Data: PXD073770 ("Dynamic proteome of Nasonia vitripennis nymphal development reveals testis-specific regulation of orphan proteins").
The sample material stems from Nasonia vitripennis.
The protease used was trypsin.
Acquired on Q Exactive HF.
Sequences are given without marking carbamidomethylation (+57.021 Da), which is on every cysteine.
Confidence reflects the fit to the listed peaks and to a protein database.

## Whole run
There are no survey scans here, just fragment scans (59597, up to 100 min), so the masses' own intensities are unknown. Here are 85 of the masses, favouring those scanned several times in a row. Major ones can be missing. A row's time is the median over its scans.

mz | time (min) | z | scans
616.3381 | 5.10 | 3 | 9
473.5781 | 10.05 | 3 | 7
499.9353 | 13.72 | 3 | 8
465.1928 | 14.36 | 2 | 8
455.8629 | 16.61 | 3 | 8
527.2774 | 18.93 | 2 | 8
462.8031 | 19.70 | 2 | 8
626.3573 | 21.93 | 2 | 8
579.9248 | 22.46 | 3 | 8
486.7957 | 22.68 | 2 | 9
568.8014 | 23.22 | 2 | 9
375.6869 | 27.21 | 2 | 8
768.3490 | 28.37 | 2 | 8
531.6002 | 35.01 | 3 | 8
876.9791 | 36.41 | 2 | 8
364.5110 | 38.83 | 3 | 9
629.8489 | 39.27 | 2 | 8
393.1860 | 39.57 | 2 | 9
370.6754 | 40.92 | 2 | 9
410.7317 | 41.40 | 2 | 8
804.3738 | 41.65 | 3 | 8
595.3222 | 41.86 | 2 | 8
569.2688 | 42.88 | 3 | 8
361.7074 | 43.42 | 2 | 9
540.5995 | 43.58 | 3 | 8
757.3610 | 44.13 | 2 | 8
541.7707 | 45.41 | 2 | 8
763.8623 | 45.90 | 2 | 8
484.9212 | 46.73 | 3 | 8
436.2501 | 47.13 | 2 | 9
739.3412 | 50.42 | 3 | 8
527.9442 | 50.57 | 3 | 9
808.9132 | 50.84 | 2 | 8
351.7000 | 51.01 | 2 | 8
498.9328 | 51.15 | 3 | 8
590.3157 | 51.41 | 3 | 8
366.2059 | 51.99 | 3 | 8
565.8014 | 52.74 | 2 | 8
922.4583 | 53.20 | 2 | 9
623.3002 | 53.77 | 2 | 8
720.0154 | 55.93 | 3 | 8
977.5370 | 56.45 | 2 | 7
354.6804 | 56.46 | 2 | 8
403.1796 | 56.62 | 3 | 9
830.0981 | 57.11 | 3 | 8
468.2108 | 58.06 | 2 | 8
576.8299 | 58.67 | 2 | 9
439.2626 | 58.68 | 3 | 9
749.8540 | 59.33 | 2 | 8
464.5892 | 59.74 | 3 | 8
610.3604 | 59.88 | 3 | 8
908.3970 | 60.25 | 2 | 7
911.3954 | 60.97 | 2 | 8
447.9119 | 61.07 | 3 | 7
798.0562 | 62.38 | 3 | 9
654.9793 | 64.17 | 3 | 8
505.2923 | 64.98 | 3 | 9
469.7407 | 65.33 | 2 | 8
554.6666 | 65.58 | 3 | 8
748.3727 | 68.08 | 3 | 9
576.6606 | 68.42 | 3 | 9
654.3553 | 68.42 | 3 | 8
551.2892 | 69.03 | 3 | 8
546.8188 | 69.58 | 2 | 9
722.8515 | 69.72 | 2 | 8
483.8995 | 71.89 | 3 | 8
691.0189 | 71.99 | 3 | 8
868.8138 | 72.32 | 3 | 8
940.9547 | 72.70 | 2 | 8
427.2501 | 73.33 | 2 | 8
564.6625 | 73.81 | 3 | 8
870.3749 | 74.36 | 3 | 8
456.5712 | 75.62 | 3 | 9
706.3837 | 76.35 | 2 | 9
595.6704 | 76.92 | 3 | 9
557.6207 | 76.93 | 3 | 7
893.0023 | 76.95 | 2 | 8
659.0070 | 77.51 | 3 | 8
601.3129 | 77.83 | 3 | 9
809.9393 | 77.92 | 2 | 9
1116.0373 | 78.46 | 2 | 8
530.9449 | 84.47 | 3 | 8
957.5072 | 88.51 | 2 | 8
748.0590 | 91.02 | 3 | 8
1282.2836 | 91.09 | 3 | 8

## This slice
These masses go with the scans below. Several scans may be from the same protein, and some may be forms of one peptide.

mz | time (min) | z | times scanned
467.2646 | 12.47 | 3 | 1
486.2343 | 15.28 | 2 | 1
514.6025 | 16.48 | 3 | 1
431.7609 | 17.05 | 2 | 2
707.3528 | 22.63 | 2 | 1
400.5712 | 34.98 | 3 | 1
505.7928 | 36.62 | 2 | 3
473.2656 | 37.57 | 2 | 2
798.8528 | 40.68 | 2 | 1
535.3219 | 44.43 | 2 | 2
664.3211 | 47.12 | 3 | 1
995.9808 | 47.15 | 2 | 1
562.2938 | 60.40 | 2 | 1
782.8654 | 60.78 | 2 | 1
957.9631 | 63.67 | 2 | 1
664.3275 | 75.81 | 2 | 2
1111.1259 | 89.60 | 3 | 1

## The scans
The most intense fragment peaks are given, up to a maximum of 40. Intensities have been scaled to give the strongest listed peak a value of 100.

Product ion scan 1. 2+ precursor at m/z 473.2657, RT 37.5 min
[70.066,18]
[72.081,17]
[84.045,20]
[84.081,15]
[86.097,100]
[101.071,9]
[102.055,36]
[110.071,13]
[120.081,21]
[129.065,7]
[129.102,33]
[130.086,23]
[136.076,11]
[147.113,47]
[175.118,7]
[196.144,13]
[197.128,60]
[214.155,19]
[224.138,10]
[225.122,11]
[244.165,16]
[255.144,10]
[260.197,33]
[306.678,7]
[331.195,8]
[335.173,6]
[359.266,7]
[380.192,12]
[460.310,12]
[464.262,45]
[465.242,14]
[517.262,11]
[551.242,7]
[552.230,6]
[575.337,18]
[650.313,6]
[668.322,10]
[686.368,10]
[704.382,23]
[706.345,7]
Ion assignments: y1 +K (147.113); y2 +L (260.197); y3 +V (359.266); y4 +T (460.310); y5 +D (575.337); y6 +E (704.382); y1-H2O (129.102); y1-NH3 (130.086); y6-H2O (686.368); b2-H2O (224.138); b2-NH3 (225.122); b6-H2O (668.322); a1 (101.071); a2 (214.155); precursor-H2O^2 (464.262); immonium V (72.081); immonium E-H2O (84.045); immonium K-NH3 (84.081); immonium L/I (86.097); immonium E (102.055)
Sequences that fit:
#1 QLEDTVLK: secure

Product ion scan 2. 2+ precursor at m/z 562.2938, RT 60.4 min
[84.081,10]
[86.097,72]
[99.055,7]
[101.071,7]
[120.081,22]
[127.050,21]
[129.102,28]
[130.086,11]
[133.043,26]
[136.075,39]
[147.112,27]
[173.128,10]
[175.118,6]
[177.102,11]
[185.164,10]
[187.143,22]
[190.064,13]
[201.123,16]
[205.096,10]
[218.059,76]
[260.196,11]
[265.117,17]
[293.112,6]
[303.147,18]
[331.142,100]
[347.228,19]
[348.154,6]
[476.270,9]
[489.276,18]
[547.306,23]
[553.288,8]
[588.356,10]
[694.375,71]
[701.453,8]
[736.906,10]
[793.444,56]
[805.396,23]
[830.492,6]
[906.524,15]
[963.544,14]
Ion assignments: y1 +K (147.112); y2 +I (260.196); y3 +S (347.228); y4 +E (476.270); y5 +A (547.306); y6 +F (694.375); y7 +V (793.444); y8 +L (906.524); y9 +G (963.544); b2 +CG (218.059); b3 +L (331.142); y1-H2O (129.102); y1-NH3 (130.086); a1 (133.043); a2 (190.064); a3 (303.147); precursor-H2O^2 (553.288); internal SI-CO (173.128); internal SI (201.123); internal FAE (348.154); immonium K-NH3 (84.081); immonium L/I (86.097); immonium F (120.081)
Sequences that fit:
#1 CGLVFAESIK: secure

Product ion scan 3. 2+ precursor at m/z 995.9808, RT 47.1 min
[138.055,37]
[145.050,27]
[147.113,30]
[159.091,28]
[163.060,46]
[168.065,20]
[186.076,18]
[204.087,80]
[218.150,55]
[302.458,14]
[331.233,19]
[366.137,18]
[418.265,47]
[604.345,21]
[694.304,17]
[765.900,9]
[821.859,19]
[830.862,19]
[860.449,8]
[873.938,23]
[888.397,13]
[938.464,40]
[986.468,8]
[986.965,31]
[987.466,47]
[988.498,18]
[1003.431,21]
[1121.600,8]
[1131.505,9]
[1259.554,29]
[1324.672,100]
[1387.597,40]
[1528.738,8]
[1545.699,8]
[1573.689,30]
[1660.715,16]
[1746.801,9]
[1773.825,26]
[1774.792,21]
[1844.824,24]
Ion assignments: y1 +K (147.113); y2 +A (218.150); y3 +I (331.233); y4 +S (418.265); y5 +W (604.345); y7 +QQ (860.449); y13^2 (765.900); y15^2 +SE (873.938); y16^2 +E (938.464); b8 (888.397); b9 +D (1003.431); b10 +Q (1131.505); b11 +Q (1259.554); b12 +Q (1387.597); b12^2 (694.304); b13 +W (1573.689); b14 +S (1660.715); b14^2 (830.862); b15 +I (1773.825); b16 +A (1844.824); b14-H2O^2 (821.859); a13 (1545.699); precursor-H2O^2 (986.965); precursor-NH3^2 (987.466); immonium W (159.091)
Sequences that fit:
#1 DESETGLRDQQQWSIAK: secure

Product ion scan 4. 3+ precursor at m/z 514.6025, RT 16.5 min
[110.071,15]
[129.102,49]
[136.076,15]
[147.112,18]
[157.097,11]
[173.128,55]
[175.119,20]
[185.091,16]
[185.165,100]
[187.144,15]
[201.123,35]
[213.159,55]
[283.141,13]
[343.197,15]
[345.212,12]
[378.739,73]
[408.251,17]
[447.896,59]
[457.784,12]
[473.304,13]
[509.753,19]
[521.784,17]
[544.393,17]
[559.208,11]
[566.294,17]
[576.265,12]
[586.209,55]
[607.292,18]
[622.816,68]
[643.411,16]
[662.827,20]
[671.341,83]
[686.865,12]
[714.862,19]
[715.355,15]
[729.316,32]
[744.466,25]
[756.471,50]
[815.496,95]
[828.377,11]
Ion assignments: y1 +K (147.112); y4 +KIR (544.393); y6 +PD (756.471); y6^2 (378.739); y9^2 +NGD (521.784); y11^2 +SD (622.816); y12^2 +P (671.341); y12^3 (447.896); y13^2 +S (714.862); b2 +LS (201.123); y1-H2O (129.102); y12-NH3^2 (662.827); a2 (173.128); internal PSDNGD (586.209)
Sequences that fit:
#1 LSPSDNGDPDKIRK: secure

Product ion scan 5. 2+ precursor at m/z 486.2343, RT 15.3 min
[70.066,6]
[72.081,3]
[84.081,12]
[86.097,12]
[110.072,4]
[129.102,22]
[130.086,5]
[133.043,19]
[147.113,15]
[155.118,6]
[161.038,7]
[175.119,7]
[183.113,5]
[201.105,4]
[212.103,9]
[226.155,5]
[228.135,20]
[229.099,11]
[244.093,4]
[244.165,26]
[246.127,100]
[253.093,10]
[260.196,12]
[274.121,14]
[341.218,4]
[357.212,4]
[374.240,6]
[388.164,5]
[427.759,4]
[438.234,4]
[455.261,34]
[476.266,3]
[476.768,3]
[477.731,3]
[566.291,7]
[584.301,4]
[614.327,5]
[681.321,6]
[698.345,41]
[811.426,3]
Ion assignments: y1 +K (147.113); y2 +P (244.165); y4 +PN (455.261); y4^2 (228.135); y5 +E (584.301); y6 +N (698.345); y7 +I (811.426); b2 +CI (274.121); b3 +N (388.164); y1-H2O (129.102); y1-NH3 (130.086); y2-H2O (226.155); y4-NH3 (438.234); y5-H2O (566.291); y6-NH3 (681.321); a1 (133.043); a2 (246.127); internal PN (212.103); internal NE (244.093); immonium P (70.066); immonium K-NH3 (84.081); immonium L/I (86.097)
Sequences that fit:
#1 CINEPNPK: secure

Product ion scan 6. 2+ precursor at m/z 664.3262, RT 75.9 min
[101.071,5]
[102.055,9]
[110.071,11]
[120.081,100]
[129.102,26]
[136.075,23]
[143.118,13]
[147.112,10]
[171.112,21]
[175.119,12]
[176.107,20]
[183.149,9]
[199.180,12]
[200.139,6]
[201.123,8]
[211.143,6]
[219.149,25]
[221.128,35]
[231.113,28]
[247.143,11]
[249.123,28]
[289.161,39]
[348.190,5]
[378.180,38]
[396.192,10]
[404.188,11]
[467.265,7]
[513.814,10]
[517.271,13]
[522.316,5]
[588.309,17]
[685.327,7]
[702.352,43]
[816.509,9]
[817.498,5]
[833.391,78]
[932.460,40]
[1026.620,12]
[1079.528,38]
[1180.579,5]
Ion assignments: y1 +R (175.119); y2 +N (289.161); y3 +D (404.188); y4 +L (517.271); y5 +A (588.309); y6 +N (702.352); y7 +M (833.391); y8 +V (932.460); y9 +F (1079.528); y10 +T (1180.579); b2 +FT (249.123); b3 +F (396.192); y6-NH3 (685.327); b2-H2O (231.113); b3-H2O (378.180); a2 (221.128); internal FV-CO (219.149); internal FV (247.143); internal TFV (348.190); immonium F (120.081)
Sequences that fit:
#1 FTFVMNALDNR: secure

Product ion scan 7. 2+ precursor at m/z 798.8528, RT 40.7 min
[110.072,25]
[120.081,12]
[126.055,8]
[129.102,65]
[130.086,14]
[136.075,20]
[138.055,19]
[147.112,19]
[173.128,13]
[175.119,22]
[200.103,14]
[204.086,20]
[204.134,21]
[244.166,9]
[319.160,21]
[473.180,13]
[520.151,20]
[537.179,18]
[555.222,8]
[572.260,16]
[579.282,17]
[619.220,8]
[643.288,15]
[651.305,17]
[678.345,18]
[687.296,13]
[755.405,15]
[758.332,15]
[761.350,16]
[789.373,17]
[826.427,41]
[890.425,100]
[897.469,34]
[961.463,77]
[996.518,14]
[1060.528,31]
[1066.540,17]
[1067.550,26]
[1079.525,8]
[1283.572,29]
Ion assignments: y1 +K (147.112); y2 +G (204.134); y3 +D (319.160); y5 +M(ox)I (579.282); y6 +V (678.345); y8 +PD (890.425); y9 +A (961.463); y10 +V (1060.528); b5 (537.179); y1-H2O (129.102); y1-NH3 (130.086); y8-CH4SO (826.427); y9-CH4SO (897.469); b5-NH3 (520.151); b6-NH3 (619.220); internal PDVM(ox)ID (687.296)
Sequences that fit:
#1 AGMNM(diox)VAPDVM(ox)IDGK: favoured
#2 AGM(diox)NMVAPDVM(ox)IDGK: outside chance
Same sequence; the site is what is uncertain.

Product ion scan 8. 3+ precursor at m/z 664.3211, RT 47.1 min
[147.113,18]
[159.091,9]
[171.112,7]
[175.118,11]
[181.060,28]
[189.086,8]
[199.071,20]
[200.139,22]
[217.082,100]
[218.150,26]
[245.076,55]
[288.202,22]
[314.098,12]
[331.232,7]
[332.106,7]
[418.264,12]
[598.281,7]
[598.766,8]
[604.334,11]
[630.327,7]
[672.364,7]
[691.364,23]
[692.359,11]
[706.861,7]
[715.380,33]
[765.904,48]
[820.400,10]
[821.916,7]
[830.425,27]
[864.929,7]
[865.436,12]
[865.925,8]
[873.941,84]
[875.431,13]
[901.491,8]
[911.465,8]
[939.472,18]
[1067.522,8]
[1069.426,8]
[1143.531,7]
The same neutral mass as scan 3, in a different charge state and at about the same time. The peaks in common include that scan's y1, y2, y3, y4, y13^2 and y15^2.
Ion assignments: y1 +K (147.113); y2 +A (218.150); y3 +I (331.232); y4 +S (418.264); y10^2 (630.327); y12^2 +GL (715.380); y13^2 +T (765.904); y14^2 +E (830.425); y15^2 +S (873.941); b2 +DE (245.076); b3 +S (332.106); y2-H2O (200.139); y12-NH3^2 (706.861); y14-NH3^2 (821.916); y15-H2O^2 (864.929); b3-H2O (314.098); a2 (217.082); internal GL (171.112); immonium W (159.091); y15-H2O^2 iso1 (865.436)
Sequences that fit:
#1 DESETGLRDQQQWSIAK: secure

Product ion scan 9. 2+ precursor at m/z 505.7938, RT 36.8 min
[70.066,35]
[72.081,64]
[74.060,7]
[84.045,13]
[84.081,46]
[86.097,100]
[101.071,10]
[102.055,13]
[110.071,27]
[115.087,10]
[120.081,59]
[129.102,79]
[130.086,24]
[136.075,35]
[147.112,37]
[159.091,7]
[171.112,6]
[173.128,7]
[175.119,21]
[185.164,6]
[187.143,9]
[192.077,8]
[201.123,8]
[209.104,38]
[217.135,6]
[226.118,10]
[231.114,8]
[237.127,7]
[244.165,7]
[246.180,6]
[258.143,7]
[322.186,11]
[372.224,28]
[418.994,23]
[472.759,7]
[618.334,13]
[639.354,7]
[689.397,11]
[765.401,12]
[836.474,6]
Ion assignments: y1 +K (147.112); y3 +PQ (372.224); y6 +FGI (689.397); b2 +AH (209.104); b3 +I (322.186); b6 +FGI (639.354); y1-H2O (129.102); y1-NH3 (130.086); y2-NH3 (258.143); internal GI (171.112); internal PQ (226.118); immonium P (70.066); immonium Q-NH3 (84.045); immonium K-NH3 (84.081); immonium L/I (86.097); immonium Q (101.071); immonium H (110.071); immonium F (120.081)
Sequences that fit:
#1 AHIFGIPQK: favoured
#2 AHILGCIVK: outside chance
Another sequence also explains some of the peaks.

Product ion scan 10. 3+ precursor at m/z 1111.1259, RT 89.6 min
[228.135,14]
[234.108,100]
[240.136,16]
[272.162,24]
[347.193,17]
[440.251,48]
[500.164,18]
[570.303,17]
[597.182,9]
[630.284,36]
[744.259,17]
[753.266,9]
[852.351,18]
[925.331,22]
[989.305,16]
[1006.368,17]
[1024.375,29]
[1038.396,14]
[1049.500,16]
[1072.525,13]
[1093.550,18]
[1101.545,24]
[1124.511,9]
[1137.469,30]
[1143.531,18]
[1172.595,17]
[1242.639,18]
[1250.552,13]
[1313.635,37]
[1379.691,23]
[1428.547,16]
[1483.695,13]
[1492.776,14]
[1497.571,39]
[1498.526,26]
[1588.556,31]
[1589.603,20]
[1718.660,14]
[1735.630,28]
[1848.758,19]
Ion assignments: y2 +TN (234.108); y3 +I (347.193); b3 +SIA (272.162); b5 +PA (440.251); b14 (1428.547); b15 +C (1588.556); b16 +F (1735.630); b17 +I (1848.758); internal APA (240.136)
Sequences that fit:
#1 SIAPAPSNDDDDDDCFIIDGPDDDFYVITN: probable

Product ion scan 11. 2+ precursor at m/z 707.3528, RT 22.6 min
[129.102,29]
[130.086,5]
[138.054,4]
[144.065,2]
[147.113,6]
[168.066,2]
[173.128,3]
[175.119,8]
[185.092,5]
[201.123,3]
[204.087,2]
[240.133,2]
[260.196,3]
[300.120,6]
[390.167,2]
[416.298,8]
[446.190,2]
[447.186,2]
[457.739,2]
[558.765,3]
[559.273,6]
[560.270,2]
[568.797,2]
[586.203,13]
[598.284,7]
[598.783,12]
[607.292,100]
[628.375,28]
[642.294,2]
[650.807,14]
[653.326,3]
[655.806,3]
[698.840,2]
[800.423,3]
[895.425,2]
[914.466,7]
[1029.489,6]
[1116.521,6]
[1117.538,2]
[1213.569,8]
Compared with scan 4, the neutral mass is about 128.09 Da lighter. Shared peaks include scan 4's b2. Moved by the same mass, divided by the ion's charge: that scan's y4 to 416.298 (y3 here), y6 to 628.375 (y5 here), y9^2 to 457.739 (y8^2 here), y11^2 to 558.765 (y10^2 here), y12^2 to 607.292 (y11^2 here).
Ion assignments: y1 +R (175.119); y3 +KI (416.298); y5 +PD (628.375); y7 +GD (800.423); y8 +N (914.466); y8^2 (457.739); y9 +D (1029.489); y10 +S (1116.521); y10^2 (558.765); y11 +P (1213.569); y11^2 (607.292); y12^2 +S (650.807); b2 +LS (201.123); y11-H2O^2 (598.284); y11-NH3^2 (598.783); y12-NH3^2 (642.294); a2 (173.128); precursor-NH3^2 (698.840); internal SP (185.092); internal PSD (300.120)
Sequences that fit:
#1 LSPSDNGDPDKIR: secure

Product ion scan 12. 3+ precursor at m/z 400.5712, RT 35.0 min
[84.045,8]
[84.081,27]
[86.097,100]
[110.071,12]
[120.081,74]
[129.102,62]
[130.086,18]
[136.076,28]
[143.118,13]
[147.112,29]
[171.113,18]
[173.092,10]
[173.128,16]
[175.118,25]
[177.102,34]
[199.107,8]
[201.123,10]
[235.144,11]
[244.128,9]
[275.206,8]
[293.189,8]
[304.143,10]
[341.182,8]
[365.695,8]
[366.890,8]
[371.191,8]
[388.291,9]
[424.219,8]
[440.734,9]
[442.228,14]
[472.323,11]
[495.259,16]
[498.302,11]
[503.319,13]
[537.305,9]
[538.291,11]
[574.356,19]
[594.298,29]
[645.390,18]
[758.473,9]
Ion assignments: y1 +K (147.112); y2 +K (275.206); y3 +L (388.291); y4 +D (503.319); y5 +A (574.356); y6 +A (645.390); y7 +L (758.473); y11^3 (366.890); b2 +TP (199.107); b4 +TA (371.191); b5 +A (442.228); y1-H2O (129.102); y1-NH3 (130.086); b5-H2O (424.219); b6-H2O (537.305); a2 (171.113); internal TAA (244.128); internal PTAA (341.182); immonium K-NH3 (84.081); immonium L/I (86.097)
Sequences that fit:
#1 TPTAALAADLKK: secure

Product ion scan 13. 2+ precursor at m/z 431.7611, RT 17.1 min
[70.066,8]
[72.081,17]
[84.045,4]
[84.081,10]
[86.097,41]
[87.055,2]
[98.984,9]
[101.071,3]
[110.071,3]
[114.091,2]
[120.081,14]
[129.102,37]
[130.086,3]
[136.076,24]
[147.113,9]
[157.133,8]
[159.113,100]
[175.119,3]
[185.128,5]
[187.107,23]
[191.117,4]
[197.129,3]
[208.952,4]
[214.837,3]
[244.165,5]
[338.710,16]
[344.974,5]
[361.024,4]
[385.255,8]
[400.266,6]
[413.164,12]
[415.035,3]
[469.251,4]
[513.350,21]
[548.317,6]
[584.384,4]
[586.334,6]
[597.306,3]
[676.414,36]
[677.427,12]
Ion assignments: y1 +K (147.113); y2 +P (244.165); y3 +R (400.266); y4 +L (513.350); y5 +Y (676.414); y5^2 (338.710); b2 +SV (187.107); y1-H2O (129.102); y1-NH3 (130.086); a2 (159.113); immonium P (70.066); immonium V (72.081); immonium K-NH3 (84.081); immonium L/I (86.097); immonium Y (136.076)
Sequences that fit:
#1 SVYLRPK: secure
Looks chimeric with: RGPSAQIAKPIR, 3+, precursor 431.93. Ions: y1 (175.119); y3 (385.255); b5 (469.251); y5 (584.384); b6 (597.306)

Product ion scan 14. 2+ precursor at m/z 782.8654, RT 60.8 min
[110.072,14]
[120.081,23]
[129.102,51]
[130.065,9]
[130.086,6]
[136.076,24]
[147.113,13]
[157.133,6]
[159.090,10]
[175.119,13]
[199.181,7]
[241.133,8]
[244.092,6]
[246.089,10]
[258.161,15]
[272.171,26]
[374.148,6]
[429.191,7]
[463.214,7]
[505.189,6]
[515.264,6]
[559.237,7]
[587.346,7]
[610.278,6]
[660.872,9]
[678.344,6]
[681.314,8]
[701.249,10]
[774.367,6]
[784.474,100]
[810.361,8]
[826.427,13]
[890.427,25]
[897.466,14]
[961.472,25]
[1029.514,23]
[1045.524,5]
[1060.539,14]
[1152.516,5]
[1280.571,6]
Ion assignments: y1 +K (147.113); y6 (678.344); y8 +PD (890.427); y9 +A (961.472); y10 +V (1060.539); b4 (374.148); b5 +M (505.189); y1-H2O (129.102); y1-NH3 (130.086); y8-CH4SO (826.427); y9-CH4SO (897.466)
Sequences that fit:
#1 AGMNMVAPDVM(ox)IDGK: probable

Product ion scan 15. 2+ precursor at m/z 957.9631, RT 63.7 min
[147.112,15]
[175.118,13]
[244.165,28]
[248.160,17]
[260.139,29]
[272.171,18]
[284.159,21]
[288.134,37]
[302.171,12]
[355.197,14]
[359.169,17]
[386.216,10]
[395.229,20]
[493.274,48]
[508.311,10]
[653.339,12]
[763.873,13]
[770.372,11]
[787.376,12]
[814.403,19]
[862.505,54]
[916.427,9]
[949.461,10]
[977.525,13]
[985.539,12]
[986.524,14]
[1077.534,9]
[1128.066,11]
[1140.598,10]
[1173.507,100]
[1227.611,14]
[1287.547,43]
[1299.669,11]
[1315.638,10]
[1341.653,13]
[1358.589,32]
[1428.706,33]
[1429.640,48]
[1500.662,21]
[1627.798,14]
Ion assignments: y1 +K (147.112); y2 +T (248.160); y3 +F (395.229); y4 +L (508.311); y7 +PEK (862.505); y8 +D (977.525); y9 +Y (1140.598); y10 +S (1227.611); y11 +N (1341.653); y12 +S (1428.706); y14 +AQ (1627.798); y14^2 (814.403); b2 +TW (288.134); b3 +A (359.169); y13-NH3^2 (770.372); a2 (260.139); precursor-NH3^2 (949.461); internal PEK (355.197)
Sequences that fit:
#1 TWAQSNSYDPEKLFTK: secure

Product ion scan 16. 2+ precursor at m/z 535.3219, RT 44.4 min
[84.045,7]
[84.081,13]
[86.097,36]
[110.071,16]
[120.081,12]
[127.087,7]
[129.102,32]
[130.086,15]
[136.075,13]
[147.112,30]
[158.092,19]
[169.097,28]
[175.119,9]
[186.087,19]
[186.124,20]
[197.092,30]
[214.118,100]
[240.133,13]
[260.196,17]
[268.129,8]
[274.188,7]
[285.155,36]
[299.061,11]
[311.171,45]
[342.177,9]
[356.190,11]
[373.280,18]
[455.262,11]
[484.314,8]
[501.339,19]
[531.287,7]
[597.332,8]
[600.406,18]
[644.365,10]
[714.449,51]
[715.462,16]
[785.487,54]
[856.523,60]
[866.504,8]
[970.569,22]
Ion assignments: y1 +K (147.112); y2 +L (260.196); y3 +L (373.280); y4 +Q (501.339); y5 +V (600.406); y6 +N (714.449); y7 +A (785.487); y8 +A (856.523); y9 +N (970.569); b2 +VN (214.118); b3 +A (285.155); b4 +A (356.190); y1-H2O (129.102); y1-NH3 (130.086); y4-NH3 (484.314); b2-NH3 (197.092); b3-NH3 (268.129); a2 (186.124); internal NA-CO (158.092); internal NA (186.087); internal NVQ (342.177); internal NVQL (455.262); immonium Q-NH3 (84.045); immonium K-NH3 (84.081); immonium L/I (86.097)
Sequences that fit:
#1 VNAANVQLLK: secure

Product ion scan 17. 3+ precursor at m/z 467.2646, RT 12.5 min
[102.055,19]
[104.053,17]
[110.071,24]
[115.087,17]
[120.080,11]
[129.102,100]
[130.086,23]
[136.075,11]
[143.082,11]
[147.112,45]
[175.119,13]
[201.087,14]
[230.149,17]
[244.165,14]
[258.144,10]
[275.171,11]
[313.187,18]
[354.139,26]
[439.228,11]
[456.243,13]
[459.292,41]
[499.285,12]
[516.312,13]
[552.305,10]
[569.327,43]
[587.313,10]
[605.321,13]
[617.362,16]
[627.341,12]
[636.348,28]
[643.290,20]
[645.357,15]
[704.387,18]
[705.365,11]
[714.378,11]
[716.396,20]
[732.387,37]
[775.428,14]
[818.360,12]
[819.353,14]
Ion assignments: y1 +K (147.112); y4 +PSK (459.292); y6 +GT (617.362); y7 +D (732.387); y12^2 (636.348); b2 +KT (230.149); b4 +EP (456.243); b5 +I (569.327); b12^2 (627.341); y1-H2O (129.102); y1-NH3 (130.086); y7-H2O (714.378); b5-NH3 (552.305); internal PSK (313.187); immonium E (102.055)
Sequences that fit:
#1 KTEPIVDGTPSKK: secure

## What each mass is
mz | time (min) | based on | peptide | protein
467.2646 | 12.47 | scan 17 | KTEPIVDGTPSKK | SUMO-activating enzyme subunit (A0A7M7PYL7)
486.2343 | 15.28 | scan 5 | CINEPNPK | SUMO-activating enzyme subunit (A0A7M7PYL7)
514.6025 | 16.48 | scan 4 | LSPSDNGDPDKIRK | NADP-dependent oxidoreductase domain-containing protein (A0A7M7H2X1)
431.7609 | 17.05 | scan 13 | SVYLRPK | SUMO-activating enzyme subunit (A0A7M7PYL7)
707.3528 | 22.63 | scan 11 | LSPSDNGDPDKIR | NADP-dependent oxidoreductase domain-containing protein (A0A7M7H2X1)
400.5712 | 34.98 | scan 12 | TPTAALAADLKK | SUMO-activating enzyme subunit (A0A7M7PYL7)
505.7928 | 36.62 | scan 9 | AHIFGIPQK (uncertain) | SUMO-activating enzyme subunit (A0A7M7PYL7), if the peptide is right
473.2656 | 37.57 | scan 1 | QLEDTVLK | SUMO-activating enzyme subunit (A0A7M7PYL7)
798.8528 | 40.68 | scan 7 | AGMNM(diox)VAPDVM(ox)IDGK (site uncertain) | SUMO-activating enzyme subunit (A0A7M7PYL7)
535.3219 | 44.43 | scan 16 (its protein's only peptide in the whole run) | VNAANVQLLK | transketolase (A0A7M7GLR0) (rests on one peptide)
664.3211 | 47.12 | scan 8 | DESETGLRDQQQWSIAK | SUMO-activating enzyme subunit (A0A7M7PYL7)
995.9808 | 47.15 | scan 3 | DESETGLRDQQQWSIAK | SUMO-activating enzyme subunit (A0A7M7PYL7)
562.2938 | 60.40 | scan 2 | CGLVFAESIK | SUMO-activating enzyme subunit (A0A7M7PYL7)
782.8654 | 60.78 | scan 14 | AGMNMVAPDVM(ox)IDGK | SUMO-activating enzyme subunit (A0A7M7PYL7)
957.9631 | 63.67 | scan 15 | TWAQSNSYDPEKLFTK | SUMO-activating enzyme subunit (A0A7M7PYL7)
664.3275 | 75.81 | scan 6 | FTFVMNALDNR | SUMO-activating enzyme subunit (A0A7M7PYL7)
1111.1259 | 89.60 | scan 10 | SIAPAPSNDDDDDDCFIIDGPDDDFYVITN | SUMO-activating enzyme subunit (A0A7M7PYL7)

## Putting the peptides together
- Scans 1, 2, 3, 5, 6, 7, 8, 10, 12, 13, 14, 15 and 17: 11 peptides of SUMO-activating enzyme subunit (A0A7M7PYL7). These scans cover residues 111-121, 244-259, 299-325, 416-422, 435-442, 449-460, 465-487, 598-610 and 646-675 of its 675 residues. Scan 9 may belong here too.
- Scans 4 and 11: 2 peptides of NADP-dependent oxidoreductase domain-containing protein (100121124, A0A7M7H2X1). These scans cover residues 83-96 of its 292 residues.